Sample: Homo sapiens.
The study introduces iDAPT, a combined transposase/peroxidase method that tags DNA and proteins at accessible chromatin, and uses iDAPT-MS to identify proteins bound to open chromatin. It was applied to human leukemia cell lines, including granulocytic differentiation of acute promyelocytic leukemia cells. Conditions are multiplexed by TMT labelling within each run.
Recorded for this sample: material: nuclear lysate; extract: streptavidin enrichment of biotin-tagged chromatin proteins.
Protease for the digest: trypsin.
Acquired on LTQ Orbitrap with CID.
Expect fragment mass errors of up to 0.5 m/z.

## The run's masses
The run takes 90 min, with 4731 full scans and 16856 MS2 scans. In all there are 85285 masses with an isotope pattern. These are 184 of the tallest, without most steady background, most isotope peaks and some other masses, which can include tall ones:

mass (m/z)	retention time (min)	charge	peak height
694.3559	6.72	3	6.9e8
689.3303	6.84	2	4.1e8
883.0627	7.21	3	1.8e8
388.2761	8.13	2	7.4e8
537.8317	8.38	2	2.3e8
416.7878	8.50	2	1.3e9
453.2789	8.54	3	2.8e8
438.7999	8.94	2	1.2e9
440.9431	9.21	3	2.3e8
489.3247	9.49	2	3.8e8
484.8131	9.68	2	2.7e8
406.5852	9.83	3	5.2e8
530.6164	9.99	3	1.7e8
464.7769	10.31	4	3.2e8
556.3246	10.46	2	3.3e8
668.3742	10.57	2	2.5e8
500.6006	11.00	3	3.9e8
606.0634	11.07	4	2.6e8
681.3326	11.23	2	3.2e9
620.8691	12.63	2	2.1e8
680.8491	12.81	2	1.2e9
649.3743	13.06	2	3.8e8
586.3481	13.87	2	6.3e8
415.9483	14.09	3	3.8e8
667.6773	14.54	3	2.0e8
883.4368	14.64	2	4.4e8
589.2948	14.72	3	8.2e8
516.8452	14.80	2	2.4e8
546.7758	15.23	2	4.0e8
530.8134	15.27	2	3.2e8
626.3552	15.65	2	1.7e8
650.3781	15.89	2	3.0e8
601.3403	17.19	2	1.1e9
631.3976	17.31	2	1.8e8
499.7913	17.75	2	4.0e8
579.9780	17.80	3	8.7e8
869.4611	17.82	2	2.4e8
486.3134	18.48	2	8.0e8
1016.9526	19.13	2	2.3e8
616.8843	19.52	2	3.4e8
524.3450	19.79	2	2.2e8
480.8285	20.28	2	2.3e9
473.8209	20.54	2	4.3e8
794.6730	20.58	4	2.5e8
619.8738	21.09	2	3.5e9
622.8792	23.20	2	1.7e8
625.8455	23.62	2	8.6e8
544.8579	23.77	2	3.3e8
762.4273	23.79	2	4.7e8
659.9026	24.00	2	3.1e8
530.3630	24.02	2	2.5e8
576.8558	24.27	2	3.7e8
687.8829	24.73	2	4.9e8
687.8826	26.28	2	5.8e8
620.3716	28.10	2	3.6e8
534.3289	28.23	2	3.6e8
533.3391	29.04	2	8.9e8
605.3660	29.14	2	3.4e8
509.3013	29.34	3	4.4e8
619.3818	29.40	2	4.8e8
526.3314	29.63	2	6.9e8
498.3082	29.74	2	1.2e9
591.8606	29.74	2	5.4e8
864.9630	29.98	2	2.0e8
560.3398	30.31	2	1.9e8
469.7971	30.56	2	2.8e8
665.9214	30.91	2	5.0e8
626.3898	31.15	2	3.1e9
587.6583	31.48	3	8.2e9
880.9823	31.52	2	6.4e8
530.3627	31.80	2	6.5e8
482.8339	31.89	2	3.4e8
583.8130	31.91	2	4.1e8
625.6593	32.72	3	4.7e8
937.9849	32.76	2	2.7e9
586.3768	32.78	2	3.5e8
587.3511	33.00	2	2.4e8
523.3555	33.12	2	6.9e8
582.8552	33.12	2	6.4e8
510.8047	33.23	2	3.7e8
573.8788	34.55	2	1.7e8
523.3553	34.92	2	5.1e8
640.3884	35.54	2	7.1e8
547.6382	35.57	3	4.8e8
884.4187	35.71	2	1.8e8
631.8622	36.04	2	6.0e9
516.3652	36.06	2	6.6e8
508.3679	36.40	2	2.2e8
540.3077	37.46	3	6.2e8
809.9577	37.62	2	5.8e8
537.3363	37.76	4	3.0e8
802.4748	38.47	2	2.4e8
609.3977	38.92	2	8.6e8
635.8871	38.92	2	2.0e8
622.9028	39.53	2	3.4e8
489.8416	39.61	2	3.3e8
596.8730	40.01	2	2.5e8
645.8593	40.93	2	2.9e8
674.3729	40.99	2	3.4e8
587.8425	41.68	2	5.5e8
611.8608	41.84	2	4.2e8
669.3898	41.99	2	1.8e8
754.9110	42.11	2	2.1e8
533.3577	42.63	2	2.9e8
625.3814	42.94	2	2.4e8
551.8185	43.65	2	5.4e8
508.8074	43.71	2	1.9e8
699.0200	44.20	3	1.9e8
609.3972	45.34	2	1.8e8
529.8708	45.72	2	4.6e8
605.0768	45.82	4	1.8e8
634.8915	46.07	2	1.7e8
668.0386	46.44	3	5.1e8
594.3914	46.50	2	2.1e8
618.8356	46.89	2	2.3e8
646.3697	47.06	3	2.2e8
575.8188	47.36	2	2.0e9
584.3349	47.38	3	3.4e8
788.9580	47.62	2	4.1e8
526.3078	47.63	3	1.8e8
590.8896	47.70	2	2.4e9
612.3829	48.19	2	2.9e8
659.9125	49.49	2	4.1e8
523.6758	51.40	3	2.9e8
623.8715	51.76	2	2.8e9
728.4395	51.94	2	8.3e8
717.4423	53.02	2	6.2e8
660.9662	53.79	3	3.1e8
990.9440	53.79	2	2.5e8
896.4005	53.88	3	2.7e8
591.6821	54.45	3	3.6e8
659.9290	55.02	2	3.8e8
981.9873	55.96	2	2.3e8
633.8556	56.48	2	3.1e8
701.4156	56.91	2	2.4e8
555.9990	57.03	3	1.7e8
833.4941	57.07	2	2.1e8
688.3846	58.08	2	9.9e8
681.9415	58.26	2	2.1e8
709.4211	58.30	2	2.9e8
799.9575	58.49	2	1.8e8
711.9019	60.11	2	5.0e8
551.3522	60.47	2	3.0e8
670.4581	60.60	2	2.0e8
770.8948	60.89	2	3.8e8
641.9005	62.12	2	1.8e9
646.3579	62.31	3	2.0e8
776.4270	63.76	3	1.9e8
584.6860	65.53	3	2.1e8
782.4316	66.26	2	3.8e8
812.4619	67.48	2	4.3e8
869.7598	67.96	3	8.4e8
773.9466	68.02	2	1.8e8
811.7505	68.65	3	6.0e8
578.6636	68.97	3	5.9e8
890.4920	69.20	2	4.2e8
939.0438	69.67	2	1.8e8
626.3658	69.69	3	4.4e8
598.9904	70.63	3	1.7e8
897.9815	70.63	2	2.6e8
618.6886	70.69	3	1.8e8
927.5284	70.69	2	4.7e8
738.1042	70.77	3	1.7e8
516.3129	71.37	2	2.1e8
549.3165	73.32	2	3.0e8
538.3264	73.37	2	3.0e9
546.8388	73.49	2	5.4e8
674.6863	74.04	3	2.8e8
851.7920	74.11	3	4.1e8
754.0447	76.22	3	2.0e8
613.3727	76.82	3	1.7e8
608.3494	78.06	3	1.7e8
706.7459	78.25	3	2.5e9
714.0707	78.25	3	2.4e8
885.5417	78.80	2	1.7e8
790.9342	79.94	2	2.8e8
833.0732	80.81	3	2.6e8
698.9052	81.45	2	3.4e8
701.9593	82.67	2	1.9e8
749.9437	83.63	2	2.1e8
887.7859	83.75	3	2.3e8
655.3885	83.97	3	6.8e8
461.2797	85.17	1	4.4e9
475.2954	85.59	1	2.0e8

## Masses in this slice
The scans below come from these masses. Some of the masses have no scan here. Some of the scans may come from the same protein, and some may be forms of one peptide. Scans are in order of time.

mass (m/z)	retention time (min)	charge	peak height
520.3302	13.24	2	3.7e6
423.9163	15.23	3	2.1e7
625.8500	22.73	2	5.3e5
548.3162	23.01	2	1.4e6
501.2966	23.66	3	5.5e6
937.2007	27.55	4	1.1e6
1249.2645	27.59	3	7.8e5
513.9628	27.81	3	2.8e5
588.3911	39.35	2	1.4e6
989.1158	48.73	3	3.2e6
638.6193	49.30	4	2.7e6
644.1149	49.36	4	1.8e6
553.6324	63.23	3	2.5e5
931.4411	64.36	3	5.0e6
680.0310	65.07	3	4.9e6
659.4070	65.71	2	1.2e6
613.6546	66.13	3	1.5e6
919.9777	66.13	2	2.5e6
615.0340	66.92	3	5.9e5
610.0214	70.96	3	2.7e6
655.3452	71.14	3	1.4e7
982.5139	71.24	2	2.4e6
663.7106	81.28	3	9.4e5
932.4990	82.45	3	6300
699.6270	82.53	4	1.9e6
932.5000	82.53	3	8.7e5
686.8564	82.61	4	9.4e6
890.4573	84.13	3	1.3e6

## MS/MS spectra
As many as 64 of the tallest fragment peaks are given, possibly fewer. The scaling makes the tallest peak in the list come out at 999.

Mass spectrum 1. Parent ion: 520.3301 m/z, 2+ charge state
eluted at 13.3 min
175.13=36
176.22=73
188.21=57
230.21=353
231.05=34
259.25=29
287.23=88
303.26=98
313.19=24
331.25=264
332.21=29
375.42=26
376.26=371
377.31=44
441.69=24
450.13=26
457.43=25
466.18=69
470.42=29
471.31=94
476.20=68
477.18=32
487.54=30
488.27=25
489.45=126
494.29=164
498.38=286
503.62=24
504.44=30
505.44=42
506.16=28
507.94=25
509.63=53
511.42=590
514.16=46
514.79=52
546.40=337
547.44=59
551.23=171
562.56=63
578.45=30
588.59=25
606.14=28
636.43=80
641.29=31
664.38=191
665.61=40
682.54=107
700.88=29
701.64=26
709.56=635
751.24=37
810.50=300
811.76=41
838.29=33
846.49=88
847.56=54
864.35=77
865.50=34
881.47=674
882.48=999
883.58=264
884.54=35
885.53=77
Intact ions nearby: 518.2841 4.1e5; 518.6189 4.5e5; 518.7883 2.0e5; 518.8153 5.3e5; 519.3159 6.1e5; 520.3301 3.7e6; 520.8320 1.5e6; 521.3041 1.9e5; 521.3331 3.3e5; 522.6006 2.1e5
Sequence: unassigned

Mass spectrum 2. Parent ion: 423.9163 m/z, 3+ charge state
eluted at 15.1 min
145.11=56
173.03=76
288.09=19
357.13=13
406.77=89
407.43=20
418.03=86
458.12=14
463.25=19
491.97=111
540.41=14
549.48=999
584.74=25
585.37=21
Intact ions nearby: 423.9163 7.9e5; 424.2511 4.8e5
Sequence: unknown

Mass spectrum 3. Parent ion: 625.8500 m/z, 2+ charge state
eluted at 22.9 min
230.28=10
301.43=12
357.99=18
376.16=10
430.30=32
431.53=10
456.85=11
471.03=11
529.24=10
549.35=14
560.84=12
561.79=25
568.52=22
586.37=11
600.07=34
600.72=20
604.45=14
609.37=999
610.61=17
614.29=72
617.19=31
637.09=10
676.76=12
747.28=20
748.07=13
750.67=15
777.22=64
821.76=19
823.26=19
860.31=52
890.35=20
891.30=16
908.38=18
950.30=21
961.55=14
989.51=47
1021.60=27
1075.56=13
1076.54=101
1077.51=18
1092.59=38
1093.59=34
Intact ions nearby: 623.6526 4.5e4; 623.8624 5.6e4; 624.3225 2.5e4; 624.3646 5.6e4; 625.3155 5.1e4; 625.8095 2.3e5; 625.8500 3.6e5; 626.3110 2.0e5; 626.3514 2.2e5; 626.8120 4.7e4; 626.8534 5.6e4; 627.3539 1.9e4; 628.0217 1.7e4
Sequence: [TMT6plex]-AEALYIADR
Confidence in the match: 0.99
Protein: SNW domain-containing protein 1 (SNW1, Q13573)
Annotated peaks:
950.30,y8
430.30,b2 +[TMT6plex]-AE
614.29,b4 +AL
777.22,b5 +Y
890.35,b6 +I
1076.54,b8 +AD
1077.51,b8 M+1

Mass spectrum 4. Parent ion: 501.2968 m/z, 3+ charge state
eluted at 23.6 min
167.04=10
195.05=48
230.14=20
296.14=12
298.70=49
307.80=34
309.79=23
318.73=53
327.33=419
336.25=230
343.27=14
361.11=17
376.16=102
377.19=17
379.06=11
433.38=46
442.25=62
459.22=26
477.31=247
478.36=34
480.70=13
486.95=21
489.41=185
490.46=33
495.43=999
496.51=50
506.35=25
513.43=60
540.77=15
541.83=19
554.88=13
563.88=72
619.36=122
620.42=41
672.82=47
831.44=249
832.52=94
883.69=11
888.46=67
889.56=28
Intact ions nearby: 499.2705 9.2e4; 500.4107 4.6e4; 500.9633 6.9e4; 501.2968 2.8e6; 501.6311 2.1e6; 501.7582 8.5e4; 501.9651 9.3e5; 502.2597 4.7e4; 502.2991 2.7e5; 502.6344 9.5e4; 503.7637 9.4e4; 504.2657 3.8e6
Sequence: [TMT6plex]-IYIPDGHTK[TMT6plex]
Confidence in the match: 0.99
Protein: Bifunctional glutamate/proline--tRNA ligase (EPRS1, P07814)
Annotated peaks:
376.16,y1 +K[TMT6plex]
477.31,y2 +T
307.80,y3++ +H
336.25,y4++ +G
442.25,y6++ +PD
506.35,b2 +[TMT6plex]-IY
619.36,b3 +I
831.44,b5 +PD
888.46,b6 +G
513.43,b7++ +H
563.88,b8++ +T
459.22,y2-H2O
327.33,y4-H2O++
433.38,y6-H2O++
495.43,prec-H2O+++
377.19,y1 M+1
620.42,b3 M+1
832.52,b5 M+1
889.56,b6 M+1

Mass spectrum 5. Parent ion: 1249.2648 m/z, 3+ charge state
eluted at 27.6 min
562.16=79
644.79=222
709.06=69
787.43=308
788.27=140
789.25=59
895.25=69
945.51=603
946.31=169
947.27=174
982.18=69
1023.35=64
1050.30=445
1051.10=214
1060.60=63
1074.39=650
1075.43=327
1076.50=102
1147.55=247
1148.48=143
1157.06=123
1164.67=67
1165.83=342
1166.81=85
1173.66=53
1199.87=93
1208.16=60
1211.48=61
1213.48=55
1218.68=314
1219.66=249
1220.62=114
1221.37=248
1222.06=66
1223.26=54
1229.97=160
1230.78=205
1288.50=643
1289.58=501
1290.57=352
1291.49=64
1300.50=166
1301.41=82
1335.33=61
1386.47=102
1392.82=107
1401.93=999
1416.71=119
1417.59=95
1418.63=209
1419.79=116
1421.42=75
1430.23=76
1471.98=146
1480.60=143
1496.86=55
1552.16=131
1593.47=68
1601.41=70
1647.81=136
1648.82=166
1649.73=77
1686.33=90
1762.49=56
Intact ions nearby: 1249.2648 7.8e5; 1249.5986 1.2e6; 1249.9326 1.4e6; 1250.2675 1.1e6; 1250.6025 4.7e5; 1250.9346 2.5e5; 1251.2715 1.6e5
Sequence: [TMT6plex]-REESPMDVDQPSPSAQDTQSIASDGTPQGEK[TMT6plex]
Confidence in the match: 0.99
Protein: E3 ubiquitin-protein ligase HUWE1 (HUWE1, Q7Z6Z7)
Annotated peaks:
562.16,y3 +GEK[TMT6plex]
787.43,y5 +PQ
945.51,y7 +GT
1060.60,y8 +D
1147.55,y9 +S
1218.68,y10 +A
1418.63,y12 +SI
1647.81,y14 +TQ
1165.83,y21++
1229.97,y22++ +Q
1552.16,y28++
1074.39,b7
1173.66,b8 +V
1288.50,b9 +D
644.79,b9++
1416.71,b10 +Q
709.06,b10++
1050.30,b17++
1164.67,b19++ +TQ
1208.16,b20++ +S
1300.50,b22++ +IA
1480.60,b26++
1157.06,y21-NH3++ or y21-H2O++
788.27,y5 M+1
946.31,y7 M+1
1075.43,b7 M+1
1148.48,y9 M+1
1219.66,y10 M+1
1289.58,b9 M+1
1417.59,b10 M+1
1419.79,y12 M+1
1648.82,y14 M+1

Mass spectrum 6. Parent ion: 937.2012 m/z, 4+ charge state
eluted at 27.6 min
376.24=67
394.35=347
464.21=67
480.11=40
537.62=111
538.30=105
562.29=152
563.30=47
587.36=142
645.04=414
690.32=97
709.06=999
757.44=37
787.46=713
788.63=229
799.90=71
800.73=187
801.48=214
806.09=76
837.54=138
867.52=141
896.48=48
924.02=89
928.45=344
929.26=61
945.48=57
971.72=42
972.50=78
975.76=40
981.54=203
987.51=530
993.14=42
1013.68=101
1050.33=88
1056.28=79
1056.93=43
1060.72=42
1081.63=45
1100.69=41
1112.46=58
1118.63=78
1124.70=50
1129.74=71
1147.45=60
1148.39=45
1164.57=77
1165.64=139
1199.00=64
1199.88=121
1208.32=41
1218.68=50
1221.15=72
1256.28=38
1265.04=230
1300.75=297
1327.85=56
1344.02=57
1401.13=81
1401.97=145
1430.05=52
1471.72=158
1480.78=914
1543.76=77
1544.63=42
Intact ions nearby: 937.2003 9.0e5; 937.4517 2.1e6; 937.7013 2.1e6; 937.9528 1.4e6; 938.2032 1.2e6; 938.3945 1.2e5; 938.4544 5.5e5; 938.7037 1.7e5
The same neutral mass as scan 5, in a different charge state and at about the same time. The peaks in common include that scan's b19++, b20++, y3, y5, y7, y9, y10 and y21++.
Sequence: [TMT6plex]-REESPMDVDQPSPSAQDTQSIASDGTPQGEK[TMT6plex]
Confidence in the match: 0.99
Protein: E3 ubiquitin-protein ligase HUWE1 (HUWE1, Q7Z6Z7)
Annotated peaks:
376.24,y1 +K[TMT6plex]
562.29,y3 +GE
690.32,y4 +Q
787.46,y5 +P
394.35,y5++
945.48,y7 +GT
1147.45,y9 +SD
1218.68,y10 +A
981.54,y17++
1165.64,y21++
537.62,b7++
587.36,b8++ +V
645.04,b9++ +D
709.06,b10++ +Q
757.44,b11++ +P
800.73,b12++ +S
928.45,b15++ +PSA
1050.33,b17++ +QD
1100.69,b18++ +T
1164.57,b19++ +Q
1208.32,b20++ +S
1265.04,b21++ +I
1401.13,b24++ +ASD
972.50,y17-H2O++
1199.00,b20-H2O++
563.30,y3 M+1
788.63,y5 M+1
1148.39,y9 M+1

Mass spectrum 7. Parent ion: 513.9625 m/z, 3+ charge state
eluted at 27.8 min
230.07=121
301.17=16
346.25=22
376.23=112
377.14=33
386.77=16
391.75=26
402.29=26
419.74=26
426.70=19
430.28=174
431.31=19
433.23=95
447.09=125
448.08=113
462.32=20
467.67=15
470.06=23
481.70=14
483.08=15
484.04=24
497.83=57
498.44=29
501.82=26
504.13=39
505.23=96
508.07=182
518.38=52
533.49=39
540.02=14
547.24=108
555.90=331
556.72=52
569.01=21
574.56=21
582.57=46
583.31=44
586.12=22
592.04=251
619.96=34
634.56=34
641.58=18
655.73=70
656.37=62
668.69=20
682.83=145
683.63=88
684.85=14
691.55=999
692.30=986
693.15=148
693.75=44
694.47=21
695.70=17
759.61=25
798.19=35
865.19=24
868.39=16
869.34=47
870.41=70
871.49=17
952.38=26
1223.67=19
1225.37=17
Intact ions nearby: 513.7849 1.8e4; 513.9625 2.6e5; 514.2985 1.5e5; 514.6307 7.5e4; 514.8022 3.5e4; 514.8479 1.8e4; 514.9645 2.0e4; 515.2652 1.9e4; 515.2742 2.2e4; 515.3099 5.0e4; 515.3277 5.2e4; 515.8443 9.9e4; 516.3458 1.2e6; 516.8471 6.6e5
Sequence: [TMT6plex]-AESGALIEAAK[TMT6plex], carrying a sodium ion in place of a proton (+21.982 Da) at an undetermined site
Confidence in the match: 0.90
Protein: CCR4-NOT transcription complex subunit 10 (CNOT10, Q9H9A5)
Annotated peaks:
376.23,y1 +K[TMT6plex]
447.09,y2 +A
518.38,y3 +A
391.75,y5++ +IE[Cation:Na]
484.04,y7++ +AL
555.90,y9++ +SG
430.28,b2 +[TMT6plex]-AE
402.29,a2
508.07,prec-H2O+++
377.14,y1 M+1
431.31,b2 M+1

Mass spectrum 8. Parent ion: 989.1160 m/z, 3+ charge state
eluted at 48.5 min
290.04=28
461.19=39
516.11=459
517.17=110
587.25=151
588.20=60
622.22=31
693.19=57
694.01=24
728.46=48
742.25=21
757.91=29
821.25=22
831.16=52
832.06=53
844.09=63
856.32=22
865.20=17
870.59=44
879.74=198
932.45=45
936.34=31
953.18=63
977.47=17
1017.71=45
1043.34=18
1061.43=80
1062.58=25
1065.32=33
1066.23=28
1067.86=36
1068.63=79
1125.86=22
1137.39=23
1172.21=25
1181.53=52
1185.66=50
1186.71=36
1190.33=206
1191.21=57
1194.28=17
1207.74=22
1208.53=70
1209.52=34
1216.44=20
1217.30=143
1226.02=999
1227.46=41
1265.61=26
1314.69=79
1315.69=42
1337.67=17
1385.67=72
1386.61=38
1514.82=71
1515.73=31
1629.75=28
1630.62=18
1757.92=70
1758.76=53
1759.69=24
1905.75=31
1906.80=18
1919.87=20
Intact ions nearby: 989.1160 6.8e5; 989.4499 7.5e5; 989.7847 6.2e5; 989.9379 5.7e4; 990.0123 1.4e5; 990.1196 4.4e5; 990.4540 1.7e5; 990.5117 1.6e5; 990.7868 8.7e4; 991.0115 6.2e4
Sequence: [TMT6plex]-GSSPGIQDTLEAEDGAFETDEAPEDR
Confidence in the match: 0.99
Protein: WD repeat-containing protein 3 (WDR3, Q9UNX4)
Annotated peaks:
290.04,y2 +DR
516.11,y4 +PE
587.25,y5 +A
932.45,y8 +TDE
1061.43,y9 +E
1208.53,y10 +F
461.19,b3 +[TMT6plex]-GSS
728.46,b6 +PGI
1185.66,b10
1314.69,b11 +E
1385.67,b12 +A
1514.82,b13 +E
757.91,b13++
1629.75,b14 +D
844.09,b15++ +G
1757.92,b16 +A
879.74,b16++
953.18,b17++ +F
1017.71,b18++ +E
1190.33,b21++ +TDE
1226.02,b22++ +A
870.59,b16-H2O++
517.17,y4 M+1
588.20,y5 M+1
1062.58,y9 M+1
1186.71,b10 M+1
1209.52,y10 M+1
1315.69,b11 M+1
1386.61,b12 M+1
1515.73,b13 M+1
1630.62,b14 M+1
1758.76,b16 M+1

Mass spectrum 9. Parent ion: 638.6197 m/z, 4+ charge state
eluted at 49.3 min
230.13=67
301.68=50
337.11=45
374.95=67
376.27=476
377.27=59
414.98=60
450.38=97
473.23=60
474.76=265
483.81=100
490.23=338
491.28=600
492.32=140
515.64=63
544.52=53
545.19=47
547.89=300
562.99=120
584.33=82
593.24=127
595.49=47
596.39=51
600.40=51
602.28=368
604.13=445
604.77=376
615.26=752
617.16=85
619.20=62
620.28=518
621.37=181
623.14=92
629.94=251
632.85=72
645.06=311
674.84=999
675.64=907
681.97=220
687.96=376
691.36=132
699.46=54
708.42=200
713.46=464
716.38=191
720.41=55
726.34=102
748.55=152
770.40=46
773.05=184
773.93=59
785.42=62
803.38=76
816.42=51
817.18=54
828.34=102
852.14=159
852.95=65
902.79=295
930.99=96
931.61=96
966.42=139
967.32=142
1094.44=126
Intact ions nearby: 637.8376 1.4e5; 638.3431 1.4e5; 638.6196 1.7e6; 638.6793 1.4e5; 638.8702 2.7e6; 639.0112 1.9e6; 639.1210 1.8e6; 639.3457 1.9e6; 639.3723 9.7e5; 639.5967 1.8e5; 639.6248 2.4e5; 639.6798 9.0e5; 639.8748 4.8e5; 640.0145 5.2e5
Sequence: [TMT6plex]-SLIGVEYK[TMT6plex]PVSATGAEDK[TMT6plex]
Confidence in the match: 0.99
Protein: Bifunctional glutamate/proline--tRNA ligase (EPRS1, P07814)
Annotated peaks:
376.27,y1 +K[TMT6plex]
491.28,y2 +D
620.28,y3 +E
691.36,y4 +A
748.55,y5 +G
374.95,y5++
602.28,y10++
708.42,y16+++
600.40,b4
699.46,b5 +V
828.34,b6 +E
674.84,b8++ +YK[TMT6plex]
773.05,b10++ +PV
816.42,b11++ +S
852.14,b12++ +A
902.79,b13++ +T
930.99,b14++ +G
966.42,b15++ +A
473.23,y2-H2O
377.27,y1 M+1
492.32,y2 M+1
621.37,y3 M+1

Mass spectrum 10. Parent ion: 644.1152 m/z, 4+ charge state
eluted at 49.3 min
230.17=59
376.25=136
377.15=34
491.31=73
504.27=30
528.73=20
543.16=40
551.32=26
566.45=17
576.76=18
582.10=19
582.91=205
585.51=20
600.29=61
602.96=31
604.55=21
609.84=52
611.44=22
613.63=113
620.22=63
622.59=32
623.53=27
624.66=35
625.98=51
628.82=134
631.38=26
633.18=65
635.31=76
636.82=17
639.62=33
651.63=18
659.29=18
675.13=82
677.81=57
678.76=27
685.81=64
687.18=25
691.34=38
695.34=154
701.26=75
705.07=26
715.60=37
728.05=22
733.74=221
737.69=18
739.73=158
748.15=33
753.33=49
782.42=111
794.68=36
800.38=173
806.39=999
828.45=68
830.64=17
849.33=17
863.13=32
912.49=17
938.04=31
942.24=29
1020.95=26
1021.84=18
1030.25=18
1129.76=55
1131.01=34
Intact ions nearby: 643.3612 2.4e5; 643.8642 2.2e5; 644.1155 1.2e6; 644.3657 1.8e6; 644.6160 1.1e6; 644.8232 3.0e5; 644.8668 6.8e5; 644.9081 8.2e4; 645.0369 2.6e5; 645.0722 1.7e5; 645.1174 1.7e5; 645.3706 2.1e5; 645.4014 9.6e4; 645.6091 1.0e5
Sequence: unknown

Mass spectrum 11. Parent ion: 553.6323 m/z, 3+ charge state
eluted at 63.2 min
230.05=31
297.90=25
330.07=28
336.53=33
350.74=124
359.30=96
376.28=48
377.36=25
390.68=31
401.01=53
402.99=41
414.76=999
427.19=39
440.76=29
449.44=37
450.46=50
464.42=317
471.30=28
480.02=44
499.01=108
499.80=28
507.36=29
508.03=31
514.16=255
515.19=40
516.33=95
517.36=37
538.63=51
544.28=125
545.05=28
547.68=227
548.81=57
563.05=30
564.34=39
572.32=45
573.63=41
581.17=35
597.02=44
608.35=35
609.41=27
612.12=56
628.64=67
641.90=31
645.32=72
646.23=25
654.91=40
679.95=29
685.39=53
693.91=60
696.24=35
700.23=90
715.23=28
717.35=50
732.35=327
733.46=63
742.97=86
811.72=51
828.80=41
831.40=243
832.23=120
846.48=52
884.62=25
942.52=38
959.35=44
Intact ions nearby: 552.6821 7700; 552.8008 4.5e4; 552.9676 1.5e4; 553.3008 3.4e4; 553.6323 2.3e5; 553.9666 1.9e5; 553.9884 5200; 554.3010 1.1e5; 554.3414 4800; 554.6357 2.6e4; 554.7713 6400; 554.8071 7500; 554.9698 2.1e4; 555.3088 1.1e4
Sequence: [TMT6plex]-FHWQVSEILDR
Confidence in the match: 0.99
Protein: E3 ubiquitin-protein ligase ARIH2 (ARIH2, O95376)
Annotated peaks:
516.33,y4
645.32,y5 +E
732.35,y6 +S
831.40,y7 +V
641.90,y10++ +HWQ
514.16,b2 +[TMT6plex]-FH
700.23,b3 +W
350.74,b3++
414.76,b4++ +Q
464.42,b5++ +V
572.32,b7++ +SE
685.39,b9++ +IL
742.97,b10++ +D
499.01,b6-H2O++
547.68,prec-H2O+++
515.19,b2 M+1
517.36,y4 M+1
646.23,y5 M+1
733.46,y6 M+1
832.23,y7 M+1

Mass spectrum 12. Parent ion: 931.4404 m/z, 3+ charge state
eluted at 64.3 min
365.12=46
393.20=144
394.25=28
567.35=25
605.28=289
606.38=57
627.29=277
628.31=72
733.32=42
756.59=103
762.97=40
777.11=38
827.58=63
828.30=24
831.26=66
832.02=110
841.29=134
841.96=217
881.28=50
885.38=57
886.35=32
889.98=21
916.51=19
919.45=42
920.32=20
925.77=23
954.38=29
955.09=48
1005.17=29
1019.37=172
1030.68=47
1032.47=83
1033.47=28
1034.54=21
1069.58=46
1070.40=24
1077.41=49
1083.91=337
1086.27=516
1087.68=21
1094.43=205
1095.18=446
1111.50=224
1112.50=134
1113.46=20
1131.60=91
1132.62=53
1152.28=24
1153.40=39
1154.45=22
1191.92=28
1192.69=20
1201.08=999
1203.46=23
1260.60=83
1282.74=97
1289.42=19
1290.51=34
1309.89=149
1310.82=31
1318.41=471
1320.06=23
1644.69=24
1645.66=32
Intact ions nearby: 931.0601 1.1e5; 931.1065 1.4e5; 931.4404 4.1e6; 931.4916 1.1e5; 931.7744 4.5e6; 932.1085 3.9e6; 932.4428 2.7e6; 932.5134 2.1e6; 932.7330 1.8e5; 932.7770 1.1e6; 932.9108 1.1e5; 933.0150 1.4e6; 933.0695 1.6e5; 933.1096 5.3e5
Sequence: unassigned

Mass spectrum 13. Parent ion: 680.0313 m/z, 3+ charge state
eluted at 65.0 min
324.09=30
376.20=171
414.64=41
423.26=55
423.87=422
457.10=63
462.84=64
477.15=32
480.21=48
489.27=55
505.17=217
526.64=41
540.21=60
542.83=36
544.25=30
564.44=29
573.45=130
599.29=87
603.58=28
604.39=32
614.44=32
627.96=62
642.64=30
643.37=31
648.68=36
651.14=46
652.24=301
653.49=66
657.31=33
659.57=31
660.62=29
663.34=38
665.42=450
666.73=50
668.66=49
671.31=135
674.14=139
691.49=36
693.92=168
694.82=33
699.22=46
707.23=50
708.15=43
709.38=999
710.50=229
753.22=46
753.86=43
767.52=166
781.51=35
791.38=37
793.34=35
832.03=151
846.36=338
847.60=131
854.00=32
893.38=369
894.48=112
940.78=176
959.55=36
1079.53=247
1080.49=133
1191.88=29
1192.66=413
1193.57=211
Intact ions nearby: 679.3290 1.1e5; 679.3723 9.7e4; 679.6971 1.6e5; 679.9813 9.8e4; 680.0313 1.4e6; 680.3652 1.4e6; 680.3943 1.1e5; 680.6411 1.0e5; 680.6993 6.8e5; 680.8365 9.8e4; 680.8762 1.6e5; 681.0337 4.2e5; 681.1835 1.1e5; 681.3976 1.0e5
Sequence: [TMT6plex]-NLSYGEWLHGFEK[TMT6plex]
Confidence in the match: 0.99
Protein: Kinectin (KTN1, Q86UP2)
Annotated peaks:
376.20,y1 +K[TMT6plex]
505.17,y2 +E
652.24,y3 +F
709.38,y4 +G
846.36,y5 +H
423.87,y5++
959.55,y6 +L
480.21,y6++
573.45,y7++ +W
791.38,y11++
457.10,b2 +[TMT6plex]-NL
544.25,b3 +S
707.23,b4 +Y
893.38,b6 +GE
1079.53,b7 +W
540.21,b7++
1192.66,b8 +L
665.42,b9++ +H
693.92,b10++ +G
767.52,b11++ +F
832.03,b12++ +E
674.14,prec-H2O+++
710.50,y4 M+1
894.48,b6 M+1
1080.49,b7 M+1
1193.57,b8 M+1

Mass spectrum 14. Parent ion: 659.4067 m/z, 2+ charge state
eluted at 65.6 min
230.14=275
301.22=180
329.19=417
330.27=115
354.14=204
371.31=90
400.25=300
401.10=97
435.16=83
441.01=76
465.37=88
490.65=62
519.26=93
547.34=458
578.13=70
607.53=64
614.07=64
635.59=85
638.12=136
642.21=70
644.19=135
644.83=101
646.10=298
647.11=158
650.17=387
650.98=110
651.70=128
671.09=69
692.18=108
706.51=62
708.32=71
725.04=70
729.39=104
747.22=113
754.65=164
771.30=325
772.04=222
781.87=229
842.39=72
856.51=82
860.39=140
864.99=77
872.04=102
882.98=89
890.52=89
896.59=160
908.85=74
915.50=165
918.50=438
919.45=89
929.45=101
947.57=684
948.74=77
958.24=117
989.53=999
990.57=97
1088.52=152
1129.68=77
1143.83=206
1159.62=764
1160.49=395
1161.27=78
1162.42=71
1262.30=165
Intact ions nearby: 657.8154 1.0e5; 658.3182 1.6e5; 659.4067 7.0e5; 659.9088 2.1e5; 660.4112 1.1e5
Sequence: [TMT6plex]-VAFISLSPVR
Confidence in the match: 0.99
Protein: Ubinuclein-2 (UBN2, Q6ZU65)
Annotated peaks:
371.31,y3 +PVR
771.30,y7
918.50,y8 +F
989.53,y9 +A
329.19,b1 +[TMT6plex]-V
400.25,b2 +A
547.34,b3 +F
860.39,b6 +ISL
947.57,b7 +S
354.14,y3-NH3
729.39,b5-H2O
842.39,b6-H2O
929.45,b7-H2O
301.22,a1
519.26,a3
650.17,prec-H2O++
401.10,b2 M+1
919.45,y8 M+1
948.74,b7 M+1
990.57,y9 M+1

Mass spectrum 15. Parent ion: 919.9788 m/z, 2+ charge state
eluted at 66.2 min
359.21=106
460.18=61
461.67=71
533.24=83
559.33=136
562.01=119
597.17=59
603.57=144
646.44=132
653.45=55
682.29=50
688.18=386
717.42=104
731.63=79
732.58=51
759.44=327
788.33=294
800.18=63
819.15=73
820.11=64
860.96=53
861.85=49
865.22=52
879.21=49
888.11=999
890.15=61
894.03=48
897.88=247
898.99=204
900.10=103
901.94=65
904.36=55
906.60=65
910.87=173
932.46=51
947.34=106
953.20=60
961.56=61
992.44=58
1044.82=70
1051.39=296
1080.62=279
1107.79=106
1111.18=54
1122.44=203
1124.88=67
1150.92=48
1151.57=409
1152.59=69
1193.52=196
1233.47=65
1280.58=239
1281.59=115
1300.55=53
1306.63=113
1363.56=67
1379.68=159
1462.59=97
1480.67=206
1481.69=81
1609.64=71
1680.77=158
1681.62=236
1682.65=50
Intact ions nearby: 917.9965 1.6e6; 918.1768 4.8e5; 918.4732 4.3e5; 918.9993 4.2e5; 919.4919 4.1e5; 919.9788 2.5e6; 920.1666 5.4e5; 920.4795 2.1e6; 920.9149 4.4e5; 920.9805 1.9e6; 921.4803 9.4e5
Sequence: [TMT6plex]-ETVEAYEAALGVAMR
Confidence in the match: 0.99
Protein: Zinc finger C3H1 domain-containing protein (ZFC3H1, O60293)
Annotated peaks:
533.24,y5
646.44,y6 +L
717.42,y7 +A
788.33,y8 +A
1080.62,y10 +YE
1151.57,y11 +A
1280.58,y12 +E
1379.68,y13 +V
1480.67,y14 +T
359.21,b1 +[TMT6plex]-E
460.18,b2 +T
559.33,b3 +V
688.18,b4 +E
759.44,b5 +A
1051.39,b7 +YE
1122.44,b8 +A
1193.52,b9 +A
1306.63,b10 +L
1363.56,b11 +G
1462.59,b12 +V
904.36,b6-H2O
910.87,prec-H2O++
1152.59,y11 M+1
1281.59,y12 M+1
1481.69,y14 M+1

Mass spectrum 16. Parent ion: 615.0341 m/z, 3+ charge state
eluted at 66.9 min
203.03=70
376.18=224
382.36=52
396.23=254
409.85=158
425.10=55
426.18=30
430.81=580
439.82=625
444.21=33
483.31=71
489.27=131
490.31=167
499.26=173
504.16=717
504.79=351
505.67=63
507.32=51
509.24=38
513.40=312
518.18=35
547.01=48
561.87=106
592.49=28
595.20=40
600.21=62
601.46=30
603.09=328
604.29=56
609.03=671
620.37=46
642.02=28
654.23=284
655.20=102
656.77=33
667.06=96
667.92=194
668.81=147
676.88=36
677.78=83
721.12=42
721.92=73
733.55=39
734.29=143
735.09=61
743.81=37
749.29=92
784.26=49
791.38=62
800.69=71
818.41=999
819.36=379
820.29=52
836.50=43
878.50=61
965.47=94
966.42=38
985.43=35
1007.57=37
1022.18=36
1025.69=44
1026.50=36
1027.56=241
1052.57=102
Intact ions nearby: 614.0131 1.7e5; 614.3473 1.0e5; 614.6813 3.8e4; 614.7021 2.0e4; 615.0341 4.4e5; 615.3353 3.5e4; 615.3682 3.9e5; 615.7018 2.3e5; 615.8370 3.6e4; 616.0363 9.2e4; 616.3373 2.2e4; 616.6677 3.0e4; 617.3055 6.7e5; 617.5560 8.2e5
Sequence: [TMT6plex]-TLPLHSFPTMLK[TMT6plex]
Confidence in the match: 0.99
Protein: Ubinuclein-2 (UBN2, Q6ZU65)
Annotated peaks:
376.18,y1 +K[TMT6plex]
489.27,y2 +L
620.37,y3 +M
818.41,y5 +PT
409.85,y5++
965.47,y6 +F
483.31,y6++
1052.57,y7 +S
595.20,y8++ +H
444.21,b2 +[TMT6plex]-TL
654.23,b4 +PL
791.38,b5 +H
396.23,b5++
878.50,b6 +S
439.82,b6++
513.40,b7++ +F
561.87,b8++ +P
677.78,b10++ +TM
734.29,b11++ +L
430.81,b6-H2O++
609.03,prec-H2O+++
655.20,b4 M+1
819.36,y5 M+1
966.42,y6 M+1

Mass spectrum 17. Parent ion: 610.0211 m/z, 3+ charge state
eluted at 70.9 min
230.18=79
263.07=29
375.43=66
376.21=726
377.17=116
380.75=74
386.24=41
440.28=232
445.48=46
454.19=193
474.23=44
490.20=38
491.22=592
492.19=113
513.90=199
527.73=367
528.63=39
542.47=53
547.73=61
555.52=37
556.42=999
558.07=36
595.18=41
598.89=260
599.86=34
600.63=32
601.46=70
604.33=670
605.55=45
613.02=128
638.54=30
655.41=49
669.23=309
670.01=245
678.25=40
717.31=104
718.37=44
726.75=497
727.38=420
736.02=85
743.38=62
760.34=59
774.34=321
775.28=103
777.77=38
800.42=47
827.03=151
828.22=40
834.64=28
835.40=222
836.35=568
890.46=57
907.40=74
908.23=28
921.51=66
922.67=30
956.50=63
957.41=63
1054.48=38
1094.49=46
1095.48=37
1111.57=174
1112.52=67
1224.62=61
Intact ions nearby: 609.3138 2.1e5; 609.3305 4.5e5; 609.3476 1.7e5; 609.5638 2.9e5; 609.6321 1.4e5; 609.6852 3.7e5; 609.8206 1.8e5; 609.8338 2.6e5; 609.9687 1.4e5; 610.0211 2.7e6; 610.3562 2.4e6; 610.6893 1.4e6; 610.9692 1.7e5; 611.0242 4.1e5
Sequence: [TMT6plex]-RPYNFFGILDK[TMT6plex]
Confidence in the match: 0.99
Protein: Transmembrane protein 62 (TMEM62, Q0P6H9)
Annotated peaks:
376.21,y1 +K[TMT6plex]
491.22,y2 +D
604.33,y3 +L
717.31,y4 +I
774.34,y5 +G
921.51,y6 +F
386.24,b1 +[TMT6plex]-R
760.34,b4 +PYN
380.75,b4++
907.40,b5 +F
454.19,b5++
1054.48,b6 +F
527.73,b6++
1111.57,b7 +G
556.42,b7++
1224.62,b8 +I
613.02,b8++
669.23,b9++ +L
726.75,b10++ +D
474.23,y2-NH3
743.38,b4-NH3
1094.49,b7-NH3
377.17,y1 M+1
492.19,y2 M+1
718.37,y4 M+1
775.28,y5 M+1
908.23,b5 M+1
922.67,y6 M+1
1095.48,b7-NH3 M+1
1112.52,b7 M+1

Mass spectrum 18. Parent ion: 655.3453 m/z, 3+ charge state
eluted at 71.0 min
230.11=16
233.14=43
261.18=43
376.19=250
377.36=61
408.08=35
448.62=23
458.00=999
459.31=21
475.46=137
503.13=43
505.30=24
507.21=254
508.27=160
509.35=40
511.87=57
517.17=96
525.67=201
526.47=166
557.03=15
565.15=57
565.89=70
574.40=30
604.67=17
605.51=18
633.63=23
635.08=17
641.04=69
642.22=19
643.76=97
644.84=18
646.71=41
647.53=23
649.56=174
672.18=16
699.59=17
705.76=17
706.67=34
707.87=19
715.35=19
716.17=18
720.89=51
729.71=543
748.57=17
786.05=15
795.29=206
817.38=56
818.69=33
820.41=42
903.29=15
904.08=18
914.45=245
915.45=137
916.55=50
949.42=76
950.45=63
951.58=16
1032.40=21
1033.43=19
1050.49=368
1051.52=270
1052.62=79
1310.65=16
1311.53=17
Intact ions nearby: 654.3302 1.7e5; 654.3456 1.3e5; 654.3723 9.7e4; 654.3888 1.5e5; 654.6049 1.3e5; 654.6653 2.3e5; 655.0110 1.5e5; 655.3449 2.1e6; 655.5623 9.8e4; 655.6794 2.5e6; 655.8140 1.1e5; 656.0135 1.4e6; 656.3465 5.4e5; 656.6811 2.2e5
Sequence: [TMT6plex]-FLDTNETPYFMK[TMT6plex]
Confidence in the match: 0.99
Protein: X-ray repair cross-complementing protein 5 (XRCC5, P13010)
Annotated peaks:
376.19,y1 +K[TMT6plex]
507.21,y2 +M
817.38,y4 +YF
914.45,y5 +P
458.00,y5++
820.41,b5
949.42,b6 +E
475.46,b6++
1050.49,b7 +T
525.67,b7++
574.40,b8++ +P
729.71,b10++ +YF
795.29,b11++ +M
1032.40,b7-H2O
565.15,b8-H2O++
646.71,b9-H2O++
517.17,b7-H2O++ or b7-NH3++
649.56,prec-H2O+++
377.36,y1 M+1
915.45,y5 M+1
1051.52,b7 M+1

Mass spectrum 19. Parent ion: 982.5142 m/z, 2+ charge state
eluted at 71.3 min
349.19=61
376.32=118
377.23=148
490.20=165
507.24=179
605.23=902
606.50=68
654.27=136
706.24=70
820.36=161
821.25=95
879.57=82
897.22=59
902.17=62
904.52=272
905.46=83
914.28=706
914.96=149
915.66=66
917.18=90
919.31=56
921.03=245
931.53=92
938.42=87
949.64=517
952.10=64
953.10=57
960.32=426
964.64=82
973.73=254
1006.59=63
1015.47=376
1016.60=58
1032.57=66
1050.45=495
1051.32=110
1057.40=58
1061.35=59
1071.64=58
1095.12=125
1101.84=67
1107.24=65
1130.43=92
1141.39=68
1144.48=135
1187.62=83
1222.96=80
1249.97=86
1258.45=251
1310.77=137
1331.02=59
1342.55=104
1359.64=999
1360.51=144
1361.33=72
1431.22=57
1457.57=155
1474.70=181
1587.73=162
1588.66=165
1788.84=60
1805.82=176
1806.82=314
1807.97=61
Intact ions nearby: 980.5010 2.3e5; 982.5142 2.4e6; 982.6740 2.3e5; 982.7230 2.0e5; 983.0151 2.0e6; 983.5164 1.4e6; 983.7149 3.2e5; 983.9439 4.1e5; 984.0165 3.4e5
The same neutral mass as scan 18, in a different charge state and at about the same time. Shared peaks include that scan's b5, b7, y1, y2 and y5.
Sequence: [TMT6plex]-FLDTNETPYFMK[TMT6plex]
Confidence in the match: 0.99
Protein: X-ray repair cross-complementing protein 5 (XRCC5, P13010)
Annotated peaks:
376.32,y1 +K[TMT6plex]
507.24,y2 +M
654.27,y3 +F
914.28,y5 +PY
1015.47,y6 +T
1144.48,y7 +E
1258.45,y8 +N
1359.64,y9 +T
1474.70,y10 +D
1587.73,y11 +L
377.23,b1 +[TMT6plex]-F
490.20,b2 +L
605.23,b3 +D
706.24,b4 +T
820.36,b5 +N
1050.45,b7 +ET
1342.55,y9-NH3
931.53,b6-H2O
1032.57,b7-H2O
1130.43,b8-NH3
349.19,a1
1457.57,b10 or y10-NH3
973.73,prec-H2O++
821.25,b5 M+1
1016.60,y6 M+1
1051.32,b7 M+1
1360.51,y9 M+1

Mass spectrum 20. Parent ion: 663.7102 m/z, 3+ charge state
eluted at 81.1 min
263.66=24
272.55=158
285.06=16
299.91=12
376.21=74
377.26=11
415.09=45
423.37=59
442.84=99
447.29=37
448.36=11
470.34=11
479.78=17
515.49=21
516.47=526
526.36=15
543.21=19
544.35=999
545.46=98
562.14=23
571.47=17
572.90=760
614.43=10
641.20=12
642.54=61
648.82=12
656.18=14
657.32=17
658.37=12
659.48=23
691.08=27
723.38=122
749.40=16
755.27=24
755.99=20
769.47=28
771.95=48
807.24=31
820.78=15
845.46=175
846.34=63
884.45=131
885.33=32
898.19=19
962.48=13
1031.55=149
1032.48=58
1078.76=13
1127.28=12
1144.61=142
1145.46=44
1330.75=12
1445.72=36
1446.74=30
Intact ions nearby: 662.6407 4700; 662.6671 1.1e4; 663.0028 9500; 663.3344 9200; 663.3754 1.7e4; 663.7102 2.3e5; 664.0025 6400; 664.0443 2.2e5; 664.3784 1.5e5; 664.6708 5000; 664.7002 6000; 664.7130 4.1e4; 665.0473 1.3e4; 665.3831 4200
Sequence: [TMT6plex]-QLNAVEFLWDPAK[TMT6plex]
Confidence in the match: 0.99
Protein: Upstream-binding protein 1 (UBP1, Q9NZI7) (or a close relative)
Annotated peaks:
376.21,y1 +K[TMT6plex]
447.29,y2 +A
544.35,y3 +P
272.55,y3++
659.48,y4 +D
845.46,y5 +W
423.37,y5++
884.45,b6
442.84,b6++
1031.55,b7 +F
516.47,b7++
1144.61,b8 +L
572.90,b8++
1330.75,b9 +W
1445.72,b10 +D
723.38,b10++
771.95,b11++ +P
377.26,y1 M+1
448.36,y2 M+1
545.46,y3 M+1
846.34,y5 M+1
885.33,b6 M+1
1032.48,b7 M+1
1145.46,b8 M+1
1446.74,b10 M+1

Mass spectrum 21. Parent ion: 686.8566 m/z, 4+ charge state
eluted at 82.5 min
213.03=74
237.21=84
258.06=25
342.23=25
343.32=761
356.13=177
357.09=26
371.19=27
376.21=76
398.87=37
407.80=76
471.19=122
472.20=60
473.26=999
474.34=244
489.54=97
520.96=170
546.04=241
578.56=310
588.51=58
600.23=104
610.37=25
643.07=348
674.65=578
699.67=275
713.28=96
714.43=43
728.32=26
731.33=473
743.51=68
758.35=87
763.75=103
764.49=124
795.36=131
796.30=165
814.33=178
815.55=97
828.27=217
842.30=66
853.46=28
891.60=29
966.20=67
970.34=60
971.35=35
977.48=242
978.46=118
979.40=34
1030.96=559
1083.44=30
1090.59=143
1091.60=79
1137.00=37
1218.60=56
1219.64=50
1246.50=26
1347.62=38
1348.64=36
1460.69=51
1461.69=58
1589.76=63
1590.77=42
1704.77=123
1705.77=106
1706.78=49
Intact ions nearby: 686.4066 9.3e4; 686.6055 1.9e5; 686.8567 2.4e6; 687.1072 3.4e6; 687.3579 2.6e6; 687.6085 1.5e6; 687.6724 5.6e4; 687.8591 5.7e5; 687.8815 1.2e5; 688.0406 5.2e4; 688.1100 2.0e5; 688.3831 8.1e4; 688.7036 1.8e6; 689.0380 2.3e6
Sequence: [TMT6plex]-VWDIAYLQEIEDPEEPDPK[TMT6plex]
Confidence in the match: 0.99
Protein: WD repeat-containing protein 3 (WDR3, Q9UNX4)
Annotated peaks:
376.21,y1 +K[TMT6plex]
473.26,y2 +P
237.21,y2++
343.32,y4++ +PD
814.33,y5 +E
520.96,y7++ +PE
578.56,y8++ +D
643.07,y9++ +E
699.67,y10++ +I
763.75,y11++ +E
828.27,y12++ +Q
258.06,b2++ +[TMT6plex]-VW
743.51,b4 +DI
977.48,b6 +AY
1090.59,b7 +L
1218.60,b8 +Q
1347.62,b9 +E
674.65,b9++
1460.69,b10 +I
731.33,b10++
1589.76,b11 +E
795.36,b11++
1704.77,b12 +D
1030.96,b15++ +PEE
1137.00,b17++ +PD
796.30,b5-H2O or y5-H2O
474.34,y2 M+1
978.46,b6 M+1
1091.60,b7 M+1
1219.64,b8 M+1
1348.64,b9 M+1
1461.69,b10 M+1
1590.77,b11 M+1
1705.77,b12 M+1

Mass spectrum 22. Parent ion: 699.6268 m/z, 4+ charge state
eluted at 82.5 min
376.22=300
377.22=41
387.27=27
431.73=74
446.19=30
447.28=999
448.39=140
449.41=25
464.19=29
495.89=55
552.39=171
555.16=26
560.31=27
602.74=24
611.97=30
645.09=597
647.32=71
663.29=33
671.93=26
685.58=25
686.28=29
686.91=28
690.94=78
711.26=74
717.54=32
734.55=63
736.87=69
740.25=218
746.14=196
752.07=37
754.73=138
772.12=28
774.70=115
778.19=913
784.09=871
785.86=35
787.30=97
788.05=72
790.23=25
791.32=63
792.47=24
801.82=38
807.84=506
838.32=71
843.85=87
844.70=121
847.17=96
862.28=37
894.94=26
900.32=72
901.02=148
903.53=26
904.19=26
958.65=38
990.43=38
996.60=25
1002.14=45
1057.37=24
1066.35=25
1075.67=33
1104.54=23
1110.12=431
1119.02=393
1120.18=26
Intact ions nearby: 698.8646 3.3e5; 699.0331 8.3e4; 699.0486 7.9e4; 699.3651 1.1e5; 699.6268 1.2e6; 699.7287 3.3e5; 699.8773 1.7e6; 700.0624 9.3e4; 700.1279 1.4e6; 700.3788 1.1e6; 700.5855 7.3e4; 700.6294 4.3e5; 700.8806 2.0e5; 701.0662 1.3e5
Sequence: [TMT6plex]-YAPTEAQLNAVDALIDSM[Oxidation]SLAK[TMT6plex]
Confidence in the match: 0.99
Protein: X-ray repair cross-complementing protein 5 (XRCC5, P13010)
Annotated peaks:
376.22,y1 +K[TMT6plex]
447.28,y2 +A
560.31,y3 +L
996.60,y7
754.73,y12++
847.17,y14++ +NA
903.53,y15++ +L
464.19,b2 +[TMT6plex]-YA
791.32,b5 +PTE
862.28,b6 +A
990.43,b7 +Q
552.39,b8++ +L
645.09,b10++ +NA
787.30,b13++ +VDA
843.85,b14++ +L
1119.02,b19++
446.19,b2-H2O
377.22,y1 M+1
448.39,y2 M+1
792.47,b5 M+1

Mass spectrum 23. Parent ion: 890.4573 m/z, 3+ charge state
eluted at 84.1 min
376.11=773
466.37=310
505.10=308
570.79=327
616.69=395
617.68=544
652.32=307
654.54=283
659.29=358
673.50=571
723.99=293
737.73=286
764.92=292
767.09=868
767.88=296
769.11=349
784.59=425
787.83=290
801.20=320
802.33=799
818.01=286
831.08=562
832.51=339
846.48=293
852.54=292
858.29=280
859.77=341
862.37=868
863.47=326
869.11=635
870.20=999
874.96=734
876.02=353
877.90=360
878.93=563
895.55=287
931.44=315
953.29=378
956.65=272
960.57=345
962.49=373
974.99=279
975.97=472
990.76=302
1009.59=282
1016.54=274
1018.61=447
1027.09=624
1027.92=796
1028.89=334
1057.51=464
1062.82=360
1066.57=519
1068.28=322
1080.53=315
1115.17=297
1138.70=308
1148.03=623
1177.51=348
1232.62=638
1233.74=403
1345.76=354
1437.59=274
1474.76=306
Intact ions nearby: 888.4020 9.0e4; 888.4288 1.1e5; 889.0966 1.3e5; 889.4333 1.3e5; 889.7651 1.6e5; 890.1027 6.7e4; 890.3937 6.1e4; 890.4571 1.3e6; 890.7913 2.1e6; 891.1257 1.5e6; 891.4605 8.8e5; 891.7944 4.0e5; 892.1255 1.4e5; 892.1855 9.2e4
Sequence: [TMT6plex]-VINDLFSDVLEEGELDM[Oxidation]EK[TMT6plex]
Confidence in the match: 0.99
Protein: Anillin (ANLN, Q9NQW6)
Annotated peaks:
376.11,y1 +K[TMT6plex]
652.32,y3 +M[Oxidation]E
1066.57,y7
1437.59,y10 +LEE
769.11,y11++ +V
870.20,y13++ +SD
1057.51,y16++ +DLF
784.59,b5
931.44,b6 +F
1018.61,b7 +S
1232.62,b9 +DV
616.69,b9++
1345.76,b10 +L
673.50,b10++
1474.76,b11 +E
737.73,b11++
802.33,b12++ +E
831.08,b13++ +G
895.55,b14++ +E
1148.03,b18++
1138.70,b18-H2O++
1009.59,y6 or b16++
1233.74,b9 M+1

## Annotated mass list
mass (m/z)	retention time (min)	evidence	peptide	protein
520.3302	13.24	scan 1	unknown	-
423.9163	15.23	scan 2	unknown	-
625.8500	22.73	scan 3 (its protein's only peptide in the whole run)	[TMT6plex]-AEALYIADR	SNW1 (rests on one peptide)
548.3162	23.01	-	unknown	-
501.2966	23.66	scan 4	[TMT6plex]-IYIPDGHTK[TMT6plex]	EPRS1
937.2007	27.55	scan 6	[TMT6plex]-REESPMDVDQPSPSAQDTQSIASDGTPQGEK[TMT6plex]	HUWE1
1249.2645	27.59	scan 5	[TMT6plex]-REESPMDVDQPSPSAQDTQSIASDGTPQGEK[TMT6plex]	HUWE1
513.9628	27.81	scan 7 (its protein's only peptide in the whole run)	[TMT6plex]-AESGALIEAAK[TMT6plex], carrying a sodium ion in place of a proton (+21.982 Da) at an undetermined site	CNOT10 (rests on one peptide)
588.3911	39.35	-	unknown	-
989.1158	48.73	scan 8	[TMT6plex]-GSSPGIQDTLEAEDGAFETDEAPEDR	WDR3
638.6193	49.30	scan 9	[TMT6plex]-SLIGVEYK[TMT6plex]PVSATGAEDK[TMT6plex]	EPRS1
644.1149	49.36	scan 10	unknown	-
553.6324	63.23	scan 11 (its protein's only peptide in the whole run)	[TMT6plex]-FHWQVSEILDR	ARIH2 (rests on one peptide)
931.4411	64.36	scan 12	unknown	-
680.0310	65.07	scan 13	[TMT6plex]-NLSYGEWLHGFEK[TMT6plex]	KTN1
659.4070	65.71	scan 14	[TMT6plex]-VAFISLSPVR	UBN2
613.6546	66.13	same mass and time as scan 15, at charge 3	[TMT6plex]-ETVEAYEAALGVAMR	ZFC3H1
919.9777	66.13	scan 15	[TMT6plex]-ETVEAYEAALGVAMR	ZFC3H1
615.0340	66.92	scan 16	[TMT6plex]-TLPLHSFPTMLK[TMT6plex]	UBN2
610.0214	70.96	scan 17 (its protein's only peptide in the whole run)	[TMT6plex]-RPYNFFGILDK[TMT6plex]	TMEM62 (rests on one peptide)
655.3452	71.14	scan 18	[TMT6plex]-FLDTNETPYFMK[TMT6plex]	XRCC5
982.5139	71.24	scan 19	[TMT6plex]-FLDTNETPYFMK[TMT6plex]	XRCC5
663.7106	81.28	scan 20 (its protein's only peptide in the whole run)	[TMT6plex]-QLNAVEFLWDPAK[TMT6plex]	UBP1 (or a close relative) (rests on one peptide)
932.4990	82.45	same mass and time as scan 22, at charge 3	[TMT6plex]-YAPTEAQLNAVDALIDSM[Oxidation]SLAK[TMT6plex]	XRCC5
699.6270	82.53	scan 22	[TMT6plex]-YAPTEAQLNAVDALIDSM[Oxidation]SLAK[TMT6plex]	XRCC5
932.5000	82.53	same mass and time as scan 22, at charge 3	[TMT6plex]-YAPTEAQLNAVDALIDSM[Oxidation]SLAK[TMT6plex]	XRCC5
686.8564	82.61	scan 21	[TMT6plex]-VWDIAYLQEIEDPEEPDPK[TMT6plex]	WDR3
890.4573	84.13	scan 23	[TMT6plex]-VINDLFSDVLEEGELDM[Oxidation]EK[TMT6plex]	ANLN

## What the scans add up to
- Scans 4 and 9: 2 peptides of Bifunctional glutamate/proline--tRNA ligase (EPRS1, P07814). These scans cover residues 700-708 and 944-961 of its 1512 residues.
- Scans 8 and 21: 2 peptides of WD repeat-containing protein 3 (WDR3, Q9UNX4). These scans cover residues 217-235 and 239-264 of its 943 residues.
- Scans 14 and 16: 2 peptides of Ubinuclein-2 (UBN2, Q6ZU65). These scans cover residues 7-16 and 695-706 of its 1347 residues.
- Scans 18, 19 and 22: 2 peptides of X-ray repair cross-complementing protein 5 (XRCC5, P13010). These scans cover residues 444-465 and 623-634 of its 732 residues.